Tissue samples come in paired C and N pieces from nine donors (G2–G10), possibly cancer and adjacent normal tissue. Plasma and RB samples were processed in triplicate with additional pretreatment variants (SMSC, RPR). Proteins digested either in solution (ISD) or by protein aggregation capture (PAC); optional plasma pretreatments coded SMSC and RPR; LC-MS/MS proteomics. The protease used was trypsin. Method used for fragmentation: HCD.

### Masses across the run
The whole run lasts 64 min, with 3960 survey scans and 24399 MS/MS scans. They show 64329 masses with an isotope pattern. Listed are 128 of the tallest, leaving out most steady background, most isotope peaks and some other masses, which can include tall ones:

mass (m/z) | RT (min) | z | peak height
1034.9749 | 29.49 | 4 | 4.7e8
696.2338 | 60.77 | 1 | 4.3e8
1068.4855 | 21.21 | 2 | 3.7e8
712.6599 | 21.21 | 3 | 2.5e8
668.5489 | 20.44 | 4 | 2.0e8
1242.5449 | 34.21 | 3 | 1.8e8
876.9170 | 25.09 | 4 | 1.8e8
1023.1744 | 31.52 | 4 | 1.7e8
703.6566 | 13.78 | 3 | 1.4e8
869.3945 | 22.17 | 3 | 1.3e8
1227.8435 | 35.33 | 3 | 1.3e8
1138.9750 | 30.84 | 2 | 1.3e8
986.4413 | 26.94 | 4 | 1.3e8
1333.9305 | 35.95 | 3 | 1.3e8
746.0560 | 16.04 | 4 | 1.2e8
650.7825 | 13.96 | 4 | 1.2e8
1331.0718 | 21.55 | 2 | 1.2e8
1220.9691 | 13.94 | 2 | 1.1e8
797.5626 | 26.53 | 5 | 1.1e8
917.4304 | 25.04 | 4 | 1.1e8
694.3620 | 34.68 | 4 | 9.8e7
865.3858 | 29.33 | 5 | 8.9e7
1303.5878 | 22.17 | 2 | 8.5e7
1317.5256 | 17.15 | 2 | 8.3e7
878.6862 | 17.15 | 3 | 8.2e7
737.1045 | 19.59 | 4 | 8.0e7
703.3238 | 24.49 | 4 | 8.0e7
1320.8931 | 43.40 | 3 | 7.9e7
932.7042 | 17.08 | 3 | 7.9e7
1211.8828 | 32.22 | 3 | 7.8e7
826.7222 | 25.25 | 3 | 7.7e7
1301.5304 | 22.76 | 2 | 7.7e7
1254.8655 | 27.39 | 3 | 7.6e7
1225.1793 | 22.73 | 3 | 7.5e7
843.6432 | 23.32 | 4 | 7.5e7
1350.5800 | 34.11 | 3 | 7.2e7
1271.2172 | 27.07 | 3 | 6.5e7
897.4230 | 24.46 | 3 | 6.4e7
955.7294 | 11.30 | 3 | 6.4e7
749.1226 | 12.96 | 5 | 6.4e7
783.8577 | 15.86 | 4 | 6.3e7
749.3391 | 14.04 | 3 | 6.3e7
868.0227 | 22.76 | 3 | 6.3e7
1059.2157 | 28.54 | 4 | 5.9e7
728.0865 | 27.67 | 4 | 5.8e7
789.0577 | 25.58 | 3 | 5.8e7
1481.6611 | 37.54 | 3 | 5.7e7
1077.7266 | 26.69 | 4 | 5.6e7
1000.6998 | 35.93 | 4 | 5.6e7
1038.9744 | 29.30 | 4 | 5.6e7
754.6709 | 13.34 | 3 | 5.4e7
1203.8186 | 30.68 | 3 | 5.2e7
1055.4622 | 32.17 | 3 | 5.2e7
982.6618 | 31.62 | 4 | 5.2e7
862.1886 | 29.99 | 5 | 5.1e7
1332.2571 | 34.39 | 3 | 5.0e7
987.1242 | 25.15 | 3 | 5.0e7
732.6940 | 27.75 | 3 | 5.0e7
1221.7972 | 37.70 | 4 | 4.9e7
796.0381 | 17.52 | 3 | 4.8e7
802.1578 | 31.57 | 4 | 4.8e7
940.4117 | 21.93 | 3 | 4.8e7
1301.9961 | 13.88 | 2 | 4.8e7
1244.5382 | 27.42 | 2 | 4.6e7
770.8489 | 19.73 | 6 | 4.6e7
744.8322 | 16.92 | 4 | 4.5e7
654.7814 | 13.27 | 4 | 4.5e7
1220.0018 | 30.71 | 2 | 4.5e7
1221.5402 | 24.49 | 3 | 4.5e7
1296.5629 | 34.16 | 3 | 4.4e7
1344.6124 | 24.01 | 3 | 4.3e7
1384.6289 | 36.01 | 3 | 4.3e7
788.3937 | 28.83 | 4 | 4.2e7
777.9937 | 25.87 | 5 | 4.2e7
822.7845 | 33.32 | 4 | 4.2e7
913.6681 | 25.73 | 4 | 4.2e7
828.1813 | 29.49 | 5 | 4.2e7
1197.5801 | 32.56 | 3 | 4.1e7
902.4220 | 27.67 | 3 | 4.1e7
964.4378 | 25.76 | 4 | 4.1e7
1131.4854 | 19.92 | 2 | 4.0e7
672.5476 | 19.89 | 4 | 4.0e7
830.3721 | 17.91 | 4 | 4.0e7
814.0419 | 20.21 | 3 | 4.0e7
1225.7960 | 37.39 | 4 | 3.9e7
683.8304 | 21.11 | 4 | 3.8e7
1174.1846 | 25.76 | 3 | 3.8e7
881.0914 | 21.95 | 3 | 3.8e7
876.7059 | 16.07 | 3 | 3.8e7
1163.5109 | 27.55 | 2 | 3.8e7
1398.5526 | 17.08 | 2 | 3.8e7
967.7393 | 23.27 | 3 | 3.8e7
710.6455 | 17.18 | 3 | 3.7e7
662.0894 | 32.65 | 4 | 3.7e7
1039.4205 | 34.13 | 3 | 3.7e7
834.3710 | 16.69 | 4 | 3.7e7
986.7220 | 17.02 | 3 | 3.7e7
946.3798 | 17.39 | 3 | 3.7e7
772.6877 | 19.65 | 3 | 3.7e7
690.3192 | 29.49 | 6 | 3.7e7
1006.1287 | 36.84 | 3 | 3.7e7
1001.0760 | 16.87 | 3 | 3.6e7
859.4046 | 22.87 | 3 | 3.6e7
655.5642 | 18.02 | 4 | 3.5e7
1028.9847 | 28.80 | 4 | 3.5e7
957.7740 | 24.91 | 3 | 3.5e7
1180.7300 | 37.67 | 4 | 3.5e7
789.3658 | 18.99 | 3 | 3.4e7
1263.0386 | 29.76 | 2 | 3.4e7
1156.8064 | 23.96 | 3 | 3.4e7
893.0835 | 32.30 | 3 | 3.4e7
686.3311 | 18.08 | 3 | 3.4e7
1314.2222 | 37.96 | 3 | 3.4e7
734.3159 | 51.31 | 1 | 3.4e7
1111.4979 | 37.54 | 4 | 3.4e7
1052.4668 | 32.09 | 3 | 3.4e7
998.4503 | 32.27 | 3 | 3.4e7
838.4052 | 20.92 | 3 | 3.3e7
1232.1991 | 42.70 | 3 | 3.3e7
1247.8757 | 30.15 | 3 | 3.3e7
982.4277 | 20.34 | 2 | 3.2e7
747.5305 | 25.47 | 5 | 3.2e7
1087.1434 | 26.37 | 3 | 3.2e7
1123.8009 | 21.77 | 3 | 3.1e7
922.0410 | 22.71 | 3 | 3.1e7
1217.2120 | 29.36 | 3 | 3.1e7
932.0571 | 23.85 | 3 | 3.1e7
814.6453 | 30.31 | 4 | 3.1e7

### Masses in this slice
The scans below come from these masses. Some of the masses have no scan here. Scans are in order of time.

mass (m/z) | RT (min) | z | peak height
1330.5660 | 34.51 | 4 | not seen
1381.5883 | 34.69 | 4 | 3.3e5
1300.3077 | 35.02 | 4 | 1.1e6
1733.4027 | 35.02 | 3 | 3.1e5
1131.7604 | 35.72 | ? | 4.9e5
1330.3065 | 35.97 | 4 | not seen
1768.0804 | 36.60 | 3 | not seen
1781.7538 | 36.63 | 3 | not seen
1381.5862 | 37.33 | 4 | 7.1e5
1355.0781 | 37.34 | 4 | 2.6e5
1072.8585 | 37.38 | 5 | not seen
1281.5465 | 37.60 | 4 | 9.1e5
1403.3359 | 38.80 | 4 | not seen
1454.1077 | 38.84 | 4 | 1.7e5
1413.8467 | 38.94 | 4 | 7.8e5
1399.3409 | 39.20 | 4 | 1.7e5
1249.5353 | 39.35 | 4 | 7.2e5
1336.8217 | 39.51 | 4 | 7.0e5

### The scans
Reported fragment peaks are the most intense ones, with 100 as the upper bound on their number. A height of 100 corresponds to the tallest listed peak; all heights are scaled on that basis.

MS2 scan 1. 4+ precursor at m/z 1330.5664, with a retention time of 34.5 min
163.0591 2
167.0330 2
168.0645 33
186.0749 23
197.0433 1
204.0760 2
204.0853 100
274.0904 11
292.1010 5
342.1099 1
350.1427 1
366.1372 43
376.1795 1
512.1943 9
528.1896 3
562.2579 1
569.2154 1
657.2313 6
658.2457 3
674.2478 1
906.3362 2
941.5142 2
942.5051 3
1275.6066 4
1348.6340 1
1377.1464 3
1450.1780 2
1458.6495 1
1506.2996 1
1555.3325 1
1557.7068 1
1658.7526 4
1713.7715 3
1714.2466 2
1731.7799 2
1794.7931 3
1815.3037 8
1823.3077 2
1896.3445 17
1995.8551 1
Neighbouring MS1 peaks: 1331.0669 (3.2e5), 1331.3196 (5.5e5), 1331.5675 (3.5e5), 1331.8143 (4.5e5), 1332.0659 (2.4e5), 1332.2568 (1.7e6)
Suggested sequence: unidentified

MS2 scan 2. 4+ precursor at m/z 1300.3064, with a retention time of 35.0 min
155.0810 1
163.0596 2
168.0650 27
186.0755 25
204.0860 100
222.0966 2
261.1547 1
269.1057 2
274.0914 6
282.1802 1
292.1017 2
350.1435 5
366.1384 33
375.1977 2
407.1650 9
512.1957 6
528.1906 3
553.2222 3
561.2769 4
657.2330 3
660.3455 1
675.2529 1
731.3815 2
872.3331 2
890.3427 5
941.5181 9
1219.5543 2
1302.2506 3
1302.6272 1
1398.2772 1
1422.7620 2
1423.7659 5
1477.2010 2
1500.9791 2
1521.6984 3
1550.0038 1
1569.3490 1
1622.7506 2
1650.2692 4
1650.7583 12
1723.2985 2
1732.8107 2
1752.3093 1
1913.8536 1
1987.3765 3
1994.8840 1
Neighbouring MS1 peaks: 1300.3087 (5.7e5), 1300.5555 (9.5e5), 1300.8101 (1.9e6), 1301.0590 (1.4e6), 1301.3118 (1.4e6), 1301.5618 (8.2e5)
Suggested sequence: MHYDQSQPPYYN[+2100.7615]VTAM[+15.9949]NVPIAVWNGGK via the M+1 peak, 90%
Interpreted peaks:
m/z 204.0860: HexNAc oxonium
m/z 366.1384: HexHexNAc oxonium
m/z 168.0650: HexNAc-2H2O oxonium
m/z 186.0755: HexNAc-H2O oxonium
m/z 1650.7583: Y1 2+ 13C
m/z 941.5181: y9
m/z 512.1957: HexHexNAcFuc oxonium
m/z 274.0914: NeuAc-H2O oxonium
m/z 890.3427: b7
m/z 1650.2692: Y1 2+
m/z 561.2769: y5
m/z 657.2330: HexHexNAcNeuAc oxonium
m/z 528.1906: Hex2HexNAc oxonium
m/z 292.1017: NeuAc oxonium
m/z 731.3815: y7
m/z 872.3331: b7-H2O
m/z 1723.2985: Y1+Fuc 2+
m/z 269.1057: b2
m/z 375.1977: y4
m/z 261.1547: y3
m/z 660.3455: y6
m/z 1913.8536: Y4 2+
m/z 282.1802: int. PIA
m/z 675.2529: b5
m/z 1994.8840: Y5 2+

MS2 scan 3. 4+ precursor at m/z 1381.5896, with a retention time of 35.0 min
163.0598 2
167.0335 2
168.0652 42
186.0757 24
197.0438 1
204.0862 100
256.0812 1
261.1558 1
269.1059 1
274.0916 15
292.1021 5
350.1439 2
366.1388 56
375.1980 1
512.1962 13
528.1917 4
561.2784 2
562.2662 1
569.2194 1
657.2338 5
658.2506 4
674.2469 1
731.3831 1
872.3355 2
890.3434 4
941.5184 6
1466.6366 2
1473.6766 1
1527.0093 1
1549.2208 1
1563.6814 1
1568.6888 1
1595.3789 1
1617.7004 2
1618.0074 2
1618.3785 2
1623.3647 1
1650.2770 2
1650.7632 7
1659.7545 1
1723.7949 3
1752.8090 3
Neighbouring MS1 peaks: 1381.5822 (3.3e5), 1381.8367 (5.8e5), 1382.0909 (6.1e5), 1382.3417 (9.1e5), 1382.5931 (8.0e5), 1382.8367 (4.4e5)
Suggested sequence: unassigned

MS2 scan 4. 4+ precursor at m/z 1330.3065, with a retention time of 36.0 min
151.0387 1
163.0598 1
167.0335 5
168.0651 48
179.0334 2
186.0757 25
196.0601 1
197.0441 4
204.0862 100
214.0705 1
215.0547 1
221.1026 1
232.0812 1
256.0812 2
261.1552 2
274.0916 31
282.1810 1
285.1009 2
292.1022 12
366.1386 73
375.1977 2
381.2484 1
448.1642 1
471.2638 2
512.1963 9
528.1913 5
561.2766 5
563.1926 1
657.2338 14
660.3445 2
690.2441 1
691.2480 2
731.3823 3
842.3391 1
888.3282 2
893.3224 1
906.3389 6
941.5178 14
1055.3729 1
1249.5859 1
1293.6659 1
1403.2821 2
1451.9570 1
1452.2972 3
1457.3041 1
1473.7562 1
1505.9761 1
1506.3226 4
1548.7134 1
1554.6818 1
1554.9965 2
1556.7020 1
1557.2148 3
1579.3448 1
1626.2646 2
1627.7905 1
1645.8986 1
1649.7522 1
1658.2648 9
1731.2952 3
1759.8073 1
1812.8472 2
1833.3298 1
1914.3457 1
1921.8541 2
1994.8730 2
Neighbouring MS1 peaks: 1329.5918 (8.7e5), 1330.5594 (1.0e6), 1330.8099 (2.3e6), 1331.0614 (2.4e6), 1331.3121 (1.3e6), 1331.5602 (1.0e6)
Suggested sequence: M[+15.9949]HYDQSQPPYYN[+2221.7878]VTAMNVPIAVWNGGK, 90%
Interpreted peaks:
m/z 204.0862: HexNAc oxonium
m/z 366.1386: HexHexNAc oxonium
m/z 168.0651: HexNAc-2H2O oxonium
m/z 274.0916: NeuAc-H2O oxonium
m/z 186.0757: HexNAc-H2O oxonium
m/z 657.2338: HexHexNAcNeuAc oxonium
m/z 941.5178: y9
m/z 292.1022: NeuAc oxonium
m/z 512.1963: HexHexNAcFuc oxonium
m/z 906.3389: b7
m/z 561.2766: y5
m/z 528.1913: Hex2HexNAc oxonium
m/z 731.3823: y7
m/z 660.3445: y6
m/z 285.1009: b2
m/z 375.1977: y4
m/z 471.2638: y9 2+
m/z 888.3282: b7-H2O
m/z 1994.8730: Y5 2+
m/z 261.1552: y3
m/z 691.2480: b5
m/z 1548.7134: Y0 2+
m/z 563.1926: b4
m/z 842.3391: b7-CH4SO
m/z 282.1810: int. PIA
m/z 381.2484: int. VPIA
m/z 448.1642: b3
m/z 221.1026: b2-CH4SO

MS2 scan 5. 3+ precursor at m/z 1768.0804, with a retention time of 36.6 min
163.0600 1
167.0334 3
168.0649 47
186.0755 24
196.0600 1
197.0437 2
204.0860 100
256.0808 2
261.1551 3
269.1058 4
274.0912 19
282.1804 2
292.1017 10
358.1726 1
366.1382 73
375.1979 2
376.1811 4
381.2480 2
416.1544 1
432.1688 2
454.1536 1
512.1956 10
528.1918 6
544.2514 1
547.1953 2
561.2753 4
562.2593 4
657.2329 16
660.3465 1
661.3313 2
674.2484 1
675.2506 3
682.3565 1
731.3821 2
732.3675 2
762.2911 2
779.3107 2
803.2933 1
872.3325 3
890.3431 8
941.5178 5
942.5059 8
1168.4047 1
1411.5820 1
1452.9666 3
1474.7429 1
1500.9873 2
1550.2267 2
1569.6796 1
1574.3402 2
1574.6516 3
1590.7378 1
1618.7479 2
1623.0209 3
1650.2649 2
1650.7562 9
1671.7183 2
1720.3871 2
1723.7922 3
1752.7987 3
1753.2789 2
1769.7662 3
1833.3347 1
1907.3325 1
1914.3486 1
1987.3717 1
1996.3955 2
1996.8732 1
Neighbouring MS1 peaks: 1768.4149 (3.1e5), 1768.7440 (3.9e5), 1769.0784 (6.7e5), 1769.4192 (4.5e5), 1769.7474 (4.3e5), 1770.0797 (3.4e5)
Suggested sequence: not identified

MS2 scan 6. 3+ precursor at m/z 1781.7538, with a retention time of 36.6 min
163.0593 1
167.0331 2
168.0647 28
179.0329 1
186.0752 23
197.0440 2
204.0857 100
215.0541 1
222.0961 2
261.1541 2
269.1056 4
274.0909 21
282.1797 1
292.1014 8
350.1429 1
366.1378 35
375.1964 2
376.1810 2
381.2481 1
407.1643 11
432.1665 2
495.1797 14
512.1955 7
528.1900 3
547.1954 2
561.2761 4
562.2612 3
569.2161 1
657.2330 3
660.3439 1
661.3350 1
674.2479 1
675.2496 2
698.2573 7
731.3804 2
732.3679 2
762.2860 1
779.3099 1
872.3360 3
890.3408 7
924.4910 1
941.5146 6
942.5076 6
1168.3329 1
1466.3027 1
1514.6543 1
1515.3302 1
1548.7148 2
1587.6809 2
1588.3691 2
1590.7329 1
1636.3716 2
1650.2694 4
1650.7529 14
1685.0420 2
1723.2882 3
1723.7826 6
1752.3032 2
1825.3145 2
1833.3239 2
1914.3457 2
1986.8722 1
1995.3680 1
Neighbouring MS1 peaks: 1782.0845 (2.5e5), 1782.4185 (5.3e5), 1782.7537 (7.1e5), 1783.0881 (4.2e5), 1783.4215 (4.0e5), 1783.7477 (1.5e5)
Suggested sequence: MHYDQSQPPYYNVTAM[+15.9949]NVPIAVWNGGK plus an N-glycan near 2247 Da; its composition is open, 90%
Interpreted peaks:
m/z 204.0857: HexNAc oxonium
m/z 366.1378: HexHexNAc oxonium
m/z 168.0647: HexNAc-2H2O oxonium
m/z 186.0752: HexNAc-H2O oxonium
m/z 274.0909: NeuAc-H2O oxonium
m/z 292.1014: NeuAc oxonium
m/z 512.1955: HexHexNAcFuc oxonium
m/z 890.3408: b7
m/z 1723.7826: Y1+Fuc 2+ 13C
m/z 941.5146: y9
m/z 269.1056: b2
m/z 561.2761: y5
m/z 657.2330: HexHexNAcNeuAc oxonium
m/z 528.1900: Hex2HexNAc oxonium
m/z 872.3360: b7-H2O
m/z 1723.2882: Y1+Fuc 2+
m/z 731.3804: y7
m/z 547.1954: b4
m/z 675.2496: b5
m/z 261.1541: y3
m/z 432.1665: b3
m/z 375.1964: y4
m/z 1548.7148: Y0 2+
m/z 282.1797: int. PIA
m/z 381.2481: int. VPIA
m/z 762.2860: b6
m/z 924.4910: y9-NH3
m/z 660.3439: y6

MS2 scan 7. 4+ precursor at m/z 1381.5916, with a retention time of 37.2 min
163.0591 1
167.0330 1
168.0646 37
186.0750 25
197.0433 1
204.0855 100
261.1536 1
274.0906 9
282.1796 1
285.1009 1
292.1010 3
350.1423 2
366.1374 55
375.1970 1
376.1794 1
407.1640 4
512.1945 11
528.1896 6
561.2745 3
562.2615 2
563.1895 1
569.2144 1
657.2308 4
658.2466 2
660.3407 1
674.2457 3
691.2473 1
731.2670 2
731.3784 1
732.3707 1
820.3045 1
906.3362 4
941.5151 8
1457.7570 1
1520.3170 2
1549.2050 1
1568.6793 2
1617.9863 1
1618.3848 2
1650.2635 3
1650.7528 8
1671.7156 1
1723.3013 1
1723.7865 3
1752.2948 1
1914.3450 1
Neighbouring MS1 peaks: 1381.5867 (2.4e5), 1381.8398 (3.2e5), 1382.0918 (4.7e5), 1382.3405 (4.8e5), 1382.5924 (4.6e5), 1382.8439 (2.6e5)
Suggested sequence: no reliable match

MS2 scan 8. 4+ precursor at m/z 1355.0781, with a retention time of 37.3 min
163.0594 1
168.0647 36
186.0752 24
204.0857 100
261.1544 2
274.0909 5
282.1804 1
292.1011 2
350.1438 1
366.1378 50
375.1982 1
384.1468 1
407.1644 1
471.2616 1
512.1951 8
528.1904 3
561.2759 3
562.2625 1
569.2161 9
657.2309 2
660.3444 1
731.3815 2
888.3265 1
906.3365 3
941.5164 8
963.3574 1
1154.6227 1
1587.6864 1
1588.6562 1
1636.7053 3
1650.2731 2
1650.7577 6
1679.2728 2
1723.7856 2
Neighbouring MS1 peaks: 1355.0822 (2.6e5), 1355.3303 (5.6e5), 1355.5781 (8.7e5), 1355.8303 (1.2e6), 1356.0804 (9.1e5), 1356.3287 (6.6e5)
Suggested sequence: unassigned

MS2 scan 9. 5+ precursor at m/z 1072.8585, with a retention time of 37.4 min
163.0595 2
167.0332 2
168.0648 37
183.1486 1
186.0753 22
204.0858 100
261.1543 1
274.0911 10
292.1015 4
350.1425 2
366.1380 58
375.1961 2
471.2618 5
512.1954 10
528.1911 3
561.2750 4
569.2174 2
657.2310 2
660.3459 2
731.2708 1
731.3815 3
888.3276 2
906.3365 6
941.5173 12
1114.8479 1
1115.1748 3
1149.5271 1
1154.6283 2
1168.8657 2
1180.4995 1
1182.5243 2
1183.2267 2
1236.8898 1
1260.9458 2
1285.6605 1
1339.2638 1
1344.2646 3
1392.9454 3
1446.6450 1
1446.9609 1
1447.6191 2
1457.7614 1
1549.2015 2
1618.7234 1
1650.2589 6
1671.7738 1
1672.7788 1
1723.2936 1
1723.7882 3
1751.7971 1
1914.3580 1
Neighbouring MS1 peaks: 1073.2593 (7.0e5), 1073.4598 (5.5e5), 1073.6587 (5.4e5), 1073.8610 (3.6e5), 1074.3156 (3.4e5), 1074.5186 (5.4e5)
Suggested sequence: M[+15.9949]HYDQSQPPYYN[+2262.8143]VTAMNVPIAVWNGGK via the M+1 peak, 90%
Interpreted peaks:
m/z 204.0858: HexNAc oxonium
m/z 366.1380: HexHexNAc oxonium
m/z 168.0648: HexNAc-2H2O oxonium
m/z 186.0753: HexNAc-H2O oxonium
m/z 941.5173: y9
m/z 274.0911: NeuAc-H2O oxonium
m/z 512.1954: HexHexNAcFuc oxonium
m/z 906.3365: b7
m/z 1650.2589: Y1 2+
m/z 471.2618: y9 2+
m/z 561.2750: y5
m/z 292.1015: NeuAc oxonium
m/z 731.3815: y7
m/z 528.1911: Hex2HexNAc oxonium
m/z 1723.7882: Y1+Fuc 2+ 13C
m/z 660.3459: y6
m/z 375.1961: y4
m/z 657.2310: HexHexNAcNeuAc oxonium
m/z 888.3276: b7-H2O
m/z 1154.6283: y11
m/z 261.1543: y3
m/z 1457.7614: y14
m/z 1285.6605: y12
m/z 1723.2936: Y1+Fuc 2+
m/z 1751.7971: Y2 2+

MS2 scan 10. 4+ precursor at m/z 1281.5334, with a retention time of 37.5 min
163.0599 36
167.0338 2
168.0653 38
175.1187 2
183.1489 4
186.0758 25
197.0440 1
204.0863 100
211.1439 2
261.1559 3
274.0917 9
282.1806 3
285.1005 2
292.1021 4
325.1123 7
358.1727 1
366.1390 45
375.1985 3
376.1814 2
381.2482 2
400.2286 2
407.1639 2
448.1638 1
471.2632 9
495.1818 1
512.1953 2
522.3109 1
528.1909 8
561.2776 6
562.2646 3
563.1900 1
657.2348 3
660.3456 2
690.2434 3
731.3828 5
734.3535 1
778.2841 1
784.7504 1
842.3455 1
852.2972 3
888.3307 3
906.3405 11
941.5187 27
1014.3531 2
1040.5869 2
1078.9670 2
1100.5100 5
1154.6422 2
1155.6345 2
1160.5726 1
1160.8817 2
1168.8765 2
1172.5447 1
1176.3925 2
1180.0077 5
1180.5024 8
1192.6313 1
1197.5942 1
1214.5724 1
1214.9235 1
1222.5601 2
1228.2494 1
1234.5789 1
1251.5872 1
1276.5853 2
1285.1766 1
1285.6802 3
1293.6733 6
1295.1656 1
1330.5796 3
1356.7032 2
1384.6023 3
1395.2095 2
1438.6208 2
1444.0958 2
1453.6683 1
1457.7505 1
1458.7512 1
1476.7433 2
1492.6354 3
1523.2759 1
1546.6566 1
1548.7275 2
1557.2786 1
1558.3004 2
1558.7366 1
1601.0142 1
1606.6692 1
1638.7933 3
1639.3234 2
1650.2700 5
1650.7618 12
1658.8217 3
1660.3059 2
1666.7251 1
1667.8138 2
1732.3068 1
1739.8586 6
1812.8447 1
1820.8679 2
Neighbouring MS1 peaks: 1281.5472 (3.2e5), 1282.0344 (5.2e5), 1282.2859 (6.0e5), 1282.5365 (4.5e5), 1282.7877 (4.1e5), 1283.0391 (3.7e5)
Suggested sequence: M[+15.9949]HYDQSQPPYYNVTAMNVPIAVWNGGK plus an N-glycan near 2027 Da; its composition is open, 90%
Interpreted peaks:
m/z 204.0863: HexNAc oxonium
m/z 366.1390: HexHexNAc oxonium
m/z 168.0653: HexNAc-2H2O oxonium
m/z 941.5187: y9
m/z 186.0758: HexNAc-H2O oxonium
m/z 1650.7618: Y1 2+ 13C
m/z 906.3405: b7
m/z 471.2632: y9 2+
m/z 528.1909: Hex2HexNAc oxonium
m/z 561.2776: y5
m/z 1650.2700: Y1 2+
m/z 1100.5100: Y1 3+
m/z 731.3828: y7
m/z 183.1489: int. PI-CO
m/z 375.1985: y4
m/z 888.3307: b7-H2O
m/z 282.1806: int. PIA
m/z 261.1559: y3
m/z 1285.6802: y12
m/z 660.3456: y6
m/z 211.1439: int. PI
m/z 1548.7275: Y0 2+
m/z 285.1005: b2
m/z 381.2482: int. VPIA
m/z 1040.5869: y10
m/z 1356.7032: y13
m/z 734.3535: int. PPYYNV
m/z 778.2841: b6
m/z 563.1900: b4
m/z 448.1638: b3
m/z 1458.7512: y14 13C
m/z 842.3455: b7-CH4SO
m/z 358.1727: y4-NH3
m/z 1457.7505: y14

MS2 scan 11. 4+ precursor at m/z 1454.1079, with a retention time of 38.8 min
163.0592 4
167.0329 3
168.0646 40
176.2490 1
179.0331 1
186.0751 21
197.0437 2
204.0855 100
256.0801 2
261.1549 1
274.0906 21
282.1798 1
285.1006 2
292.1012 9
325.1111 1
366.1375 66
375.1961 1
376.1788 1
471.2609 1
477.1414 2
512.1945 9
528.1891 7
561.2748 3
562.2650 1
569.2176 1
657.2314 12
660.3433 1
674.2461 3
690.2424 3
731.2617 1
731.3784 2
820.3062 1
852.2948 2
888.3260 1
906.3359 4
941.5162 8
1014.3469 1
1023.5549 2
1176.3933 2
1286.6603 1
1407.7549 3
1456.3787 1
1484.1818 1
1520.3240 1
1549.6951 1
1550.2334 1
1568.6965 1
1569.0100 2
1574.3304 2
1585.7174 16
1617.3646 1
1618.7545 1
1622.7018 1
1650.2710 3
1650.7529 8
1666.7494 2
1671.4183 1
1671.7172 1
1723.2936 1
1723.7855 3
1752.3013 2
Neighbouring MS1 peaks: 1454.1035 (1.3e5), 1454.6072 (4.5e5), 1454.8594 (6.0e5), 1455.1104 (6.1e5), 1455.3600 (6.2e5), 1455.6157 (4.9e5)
Suggested sequence: no confident match

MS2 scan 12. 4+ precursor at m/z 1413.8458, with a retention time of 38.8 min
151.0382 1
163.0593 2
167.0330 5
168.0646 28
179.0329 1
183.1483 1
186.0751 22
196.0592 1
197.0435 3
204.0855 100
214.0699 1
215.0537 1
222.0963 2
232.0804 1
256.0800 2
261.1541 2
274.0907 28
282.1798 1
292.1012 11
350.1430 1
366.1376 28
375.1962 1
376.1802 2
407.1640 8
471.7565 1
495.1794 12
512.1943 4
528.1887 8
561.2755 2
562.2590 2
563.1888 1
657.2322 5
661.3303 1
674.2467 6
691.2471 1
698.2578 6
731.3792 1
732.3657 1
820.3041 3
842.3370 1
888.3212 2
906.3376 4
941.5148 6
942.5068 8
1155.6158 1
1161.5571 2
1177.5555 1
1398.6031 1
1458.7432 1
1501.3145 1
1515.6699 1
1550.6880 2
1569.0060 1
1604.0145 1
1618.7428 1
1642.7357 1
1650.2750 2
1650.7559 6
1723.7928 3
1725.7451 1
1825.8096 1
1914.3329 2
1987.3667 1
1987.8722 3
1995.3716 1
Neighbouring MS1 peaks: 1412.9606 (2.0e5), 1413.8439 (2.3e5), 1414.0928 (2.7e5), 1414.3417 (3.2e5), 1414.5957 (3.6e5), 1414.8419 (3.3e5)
Suggested sequence: none found

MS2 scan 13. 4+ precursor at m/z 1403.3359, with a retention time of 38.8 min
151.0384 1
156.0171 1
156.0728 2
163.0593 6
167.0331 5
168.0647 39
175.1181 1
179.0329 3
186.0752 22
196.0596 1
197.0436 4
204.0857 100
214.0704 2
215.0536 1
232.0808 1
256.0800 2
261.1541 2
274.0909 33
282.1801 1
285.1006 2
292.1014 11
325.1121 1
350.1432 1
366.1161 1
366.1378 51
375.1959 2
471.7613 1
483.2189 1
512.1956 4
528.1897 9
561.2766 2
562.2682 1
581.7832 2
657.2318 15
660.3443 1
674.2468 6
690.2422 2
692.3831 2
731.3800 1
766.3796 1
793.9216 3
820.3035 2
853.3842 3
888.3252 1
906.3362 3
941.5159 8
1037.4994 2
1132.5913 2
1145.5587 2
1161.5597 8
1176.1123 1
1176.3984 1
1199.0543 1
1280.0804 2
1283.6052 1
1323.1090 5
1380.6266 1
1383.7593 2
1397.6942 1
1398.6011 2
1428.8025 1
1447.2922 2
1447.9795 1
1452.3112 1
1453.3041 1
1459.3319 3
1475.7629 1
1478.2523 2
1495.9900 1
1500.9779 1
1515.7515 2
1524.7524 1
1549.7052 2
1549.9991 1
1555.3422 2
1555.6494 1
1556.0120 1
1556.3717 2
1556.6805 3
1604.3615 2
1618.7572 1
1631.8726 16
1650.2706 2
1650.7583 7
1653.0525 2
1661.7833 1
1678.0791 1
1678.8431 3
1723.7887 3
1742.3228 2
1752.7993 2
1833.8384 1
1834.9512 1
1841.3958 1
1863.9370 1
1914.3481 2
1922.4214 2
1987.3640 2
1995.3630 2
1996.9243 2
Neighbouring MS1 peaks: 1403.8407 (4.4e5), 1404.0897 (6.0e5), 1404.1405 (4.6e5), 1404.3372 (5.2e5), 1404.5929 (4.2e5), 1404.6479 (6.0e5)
Suggested sequence: no peptide assigned

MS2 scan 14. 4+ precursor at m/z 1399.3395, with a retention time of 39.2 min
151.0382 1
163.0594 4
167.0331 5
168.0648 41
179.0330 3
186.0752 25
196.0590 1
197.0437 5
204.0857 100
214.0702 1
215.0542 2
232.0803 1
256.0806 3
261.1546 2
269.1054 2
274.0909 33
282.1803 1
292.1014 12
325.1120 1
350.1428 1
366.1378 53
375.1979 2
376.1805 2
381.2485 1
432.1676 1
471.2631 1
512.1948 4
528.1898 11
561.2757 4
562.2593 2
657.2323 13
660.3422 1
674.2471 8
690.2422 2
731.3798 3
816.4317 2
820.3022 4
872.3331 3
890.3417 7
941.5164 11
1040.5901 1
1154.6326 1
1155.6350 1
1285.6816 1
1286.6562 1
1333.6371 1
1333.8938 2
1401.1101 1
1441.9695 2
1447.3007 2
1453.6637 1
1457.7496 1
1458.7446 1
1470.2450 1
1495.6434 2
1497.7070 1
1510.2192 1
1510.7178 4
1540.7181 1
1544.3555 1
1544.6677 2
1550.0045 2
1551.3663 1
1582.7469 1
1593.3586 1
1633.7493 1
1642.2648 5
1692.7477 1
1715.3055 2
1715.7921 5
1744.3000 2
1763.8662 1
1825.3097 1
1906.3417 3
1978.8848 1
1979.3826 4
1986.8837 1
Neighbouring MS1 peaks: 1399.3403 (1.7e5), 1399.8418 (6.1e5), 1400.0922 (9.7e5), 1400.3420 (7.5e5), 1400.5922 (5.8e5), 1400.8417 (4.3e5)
Suggested sequence: MHYDQSQPPYYN[+2512.8832]VTAMNVPIAVWNGGK via the M+1 peak, 90%
Interpreted peaks:
m/z 204.0857: HexNAc oxonium
m/z 366.1378: HexHexNAc oxonium
m/z 168.0648: HexNAc-2H2O oxonium
m/z 274.0909: NeuAc-H2O oxonium
m/z 186.0752: HexNAc-H2O oxonium
m/z 657.2323: HexHexNAcNeuAc oxonium
m/z 292.1014: NeuAc oxonium
m/z 941.5164: y9
m/z 528.1898: Hex2HexNAc oxonium
m/z 890.3417: b7
m/z 1642.2648: Y1 2+
m/z 512.1948: HexHexNAcFuc oxonium
m/z 561.2757: y5
m/z 731.3798: y7
m/z 872.3331: b7-H2O
m/z 269.1054: b2
m/z 261.1546: y3
m/z 375.1979: y4
m/z 282.1803: int. PIA
m/z 432.1676: b3
m/z 1540.7181: Y0 2+
m/z 1986.8837: Y5 2+
m/z 1155.6350: y11 13C
m/z 471.2631: y9 2+
m/z 660.3422: y6
m/z 1154.6326: y11
m/z 1458.7446: y14 13C
m/z 381.2485: int. VPIA
m/z 1457.7496: y14
m/z 1040.5901: y10

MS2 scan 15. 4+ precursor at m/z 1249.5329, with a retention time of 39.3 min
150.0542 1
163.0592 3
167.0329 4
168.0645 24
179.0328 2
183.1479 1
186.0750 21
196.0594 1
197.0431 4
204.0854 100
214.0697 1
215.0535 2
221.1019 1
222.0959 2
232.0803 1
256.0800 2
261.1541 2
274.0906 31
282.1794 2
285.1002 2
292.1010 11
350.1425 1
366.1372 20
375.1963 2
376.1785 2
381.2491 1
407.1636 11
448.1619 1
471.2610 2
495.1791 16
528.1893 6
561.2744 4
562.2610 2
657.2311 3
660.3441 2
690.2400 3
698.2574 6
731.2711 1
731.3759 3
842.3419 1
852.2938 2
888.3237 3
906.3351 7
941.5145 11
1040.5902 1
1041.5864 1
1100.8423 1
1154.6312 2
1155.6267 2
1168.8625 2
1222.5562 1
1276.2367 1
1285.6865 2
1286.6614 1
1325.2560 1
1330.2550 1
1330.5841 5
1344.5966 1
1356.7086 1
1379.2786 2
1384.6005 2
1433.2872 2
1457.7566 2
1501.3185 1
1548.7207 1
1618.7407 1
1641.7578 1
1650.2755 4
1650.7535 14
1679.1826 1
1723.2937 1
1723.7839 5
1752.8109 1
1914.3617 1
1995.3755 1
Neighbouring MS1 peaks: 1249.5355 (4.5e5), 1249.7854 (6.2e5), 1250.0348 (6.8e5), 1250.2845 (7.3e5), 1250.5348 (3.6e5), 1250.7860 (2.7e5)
Suggested sequence: M[+15.9949]HYDQSQPPYYN[+1897.6821]VTAMNVPIAVWNGGK via the M+1 peak, 90%
Interpreted peaks:
m/z 204.0854: HexNAc oxonium
m/z 274.0906: NeuAc-H2O oxonium
m/z 168.0645: HexNAc-2H2O oxonium
m/z 186.0750: HexNAc-H2O oxonium
m/z 366.1372: HexHexNAc oxonium
m/z 941.5145: y9
m/z 292.1010: NeuAc oxonium
m/z 906.3351: b7
m/z 528.1893: Hex2HexNAc oxonium
m/z 1723.7839: Y1+Fuc 2+ 13C
m/z 1330.5841: Y5 3+ 13C
m/z 561.2744: y5
m/z 657.2311: HexHexNAcNeuAc oxonium
m/z 888.3237: b7-H2O
m/z 731.3759: y7
m/z 261.1541: y3
m/z 375.1963: y4
m/z 282.1794: int. PIA
m/z 471.2610: y9 2+
m/z 660.3441: y6
m/z 285.1002: b2
m/z 1155.6267: y11 13C
m/z 1154.6312: y11
m/z 1457.7566: y14
m/z 381.2491: int. VPIA
m/z 1276.2367: Y4 3+
m/z 1548.7207: Y0 2+
m/z 1330.2550: Y5 3+
m/z 1723.2937: Y1+Fuc 2+
m/z 842.3419: b7-CH4SO
m/z 1356.7086: y13
m/z 1041.5864: y10 13C
m/z 448.1619: b3
m/z 221.1019: b2-CH4SO
m/z 1040.5902: y10

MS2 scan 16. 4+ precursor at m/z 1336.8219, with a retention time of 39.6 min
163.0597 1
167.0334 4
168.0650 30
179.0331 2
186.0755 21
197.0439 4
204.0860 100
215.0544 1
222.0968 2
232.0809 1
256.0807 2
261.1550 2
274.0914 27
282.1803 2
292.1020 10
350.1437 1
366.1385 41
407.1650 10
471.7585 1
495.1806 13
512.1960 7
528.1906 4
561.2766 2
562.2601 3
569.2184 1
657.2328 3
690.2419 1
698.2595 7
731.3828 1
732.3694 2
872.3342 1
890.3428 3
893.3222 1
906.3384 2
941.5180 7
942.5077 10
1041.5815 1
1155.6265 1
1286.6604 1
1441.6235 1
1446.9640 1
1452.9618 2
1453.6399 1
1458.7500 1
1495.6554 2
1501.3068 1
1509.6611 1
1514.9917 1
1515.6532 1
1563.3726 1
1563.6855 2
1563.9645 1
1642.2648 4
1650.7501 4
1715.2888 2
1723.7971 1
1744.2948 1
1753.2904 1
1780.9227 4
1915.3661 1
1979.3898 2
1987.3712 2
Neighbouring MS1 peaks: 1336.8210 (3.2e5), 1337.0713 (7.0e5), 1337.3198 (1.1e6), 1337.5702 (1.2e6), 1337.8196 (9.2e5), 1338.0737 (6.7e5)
Suggested sequence: none found

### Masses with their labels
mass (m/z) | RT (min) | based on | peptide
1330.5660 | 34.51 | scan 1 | not assigned
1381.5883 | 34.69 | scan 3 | not assigned
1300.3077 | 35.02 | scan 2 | MHYDQSQPPYYN[+2100.7615]VTAM[+15.9949]NVPIAVWNGGK via the M+1 peak
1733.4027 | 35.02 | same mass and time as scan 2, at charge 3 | MHYDQSQPPYYN[+2100.7615]VTAM[+15.9949]NVPIAVWNGGK via the M+1 peak
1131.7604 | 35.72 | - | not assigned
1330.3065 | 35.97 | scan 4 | M[+15.9949]HYDQSQPPYYN[+2221.7878]VTAMNVPIAVWNGGK
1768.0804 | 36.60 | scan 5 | not assigned
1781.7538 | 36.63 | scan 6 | MHYDQSQPPYYNVTAM[+15.9949]NVPIAVWNGGK plus an N-glycan near 2247 Da; its composition is open
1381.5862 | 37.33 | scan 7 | not assigned
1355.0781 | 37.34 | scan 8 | not assigned
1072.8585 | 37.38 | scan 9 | M[+15.9949]HYDQSQPPYYN[+2262.8143]VTAMNVPIAVWNGGK via the M+1 peak
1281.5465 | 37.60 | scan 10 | M[+15.9949]HYDQSQPPYYNVTAMNVPIAVWNGGK carrying about 2027 Da of N-glycan of unsettled composition
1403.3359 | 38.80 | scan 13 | not assigned
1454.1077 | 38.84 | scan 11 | not assigned
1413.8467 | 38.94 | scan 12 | not assigned
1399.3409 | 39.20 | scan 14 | MHYDQSQPPYYN[+2512.8832]VTAMNVPIAVWNGGK via the M+1 peak
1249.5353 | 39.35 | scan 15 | M[+15.9949]HYDQSQPPYYN[+1897.6821]VTAMNVPIAVWNGGK via the M+1 peak
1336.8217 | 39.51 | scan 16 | not assigned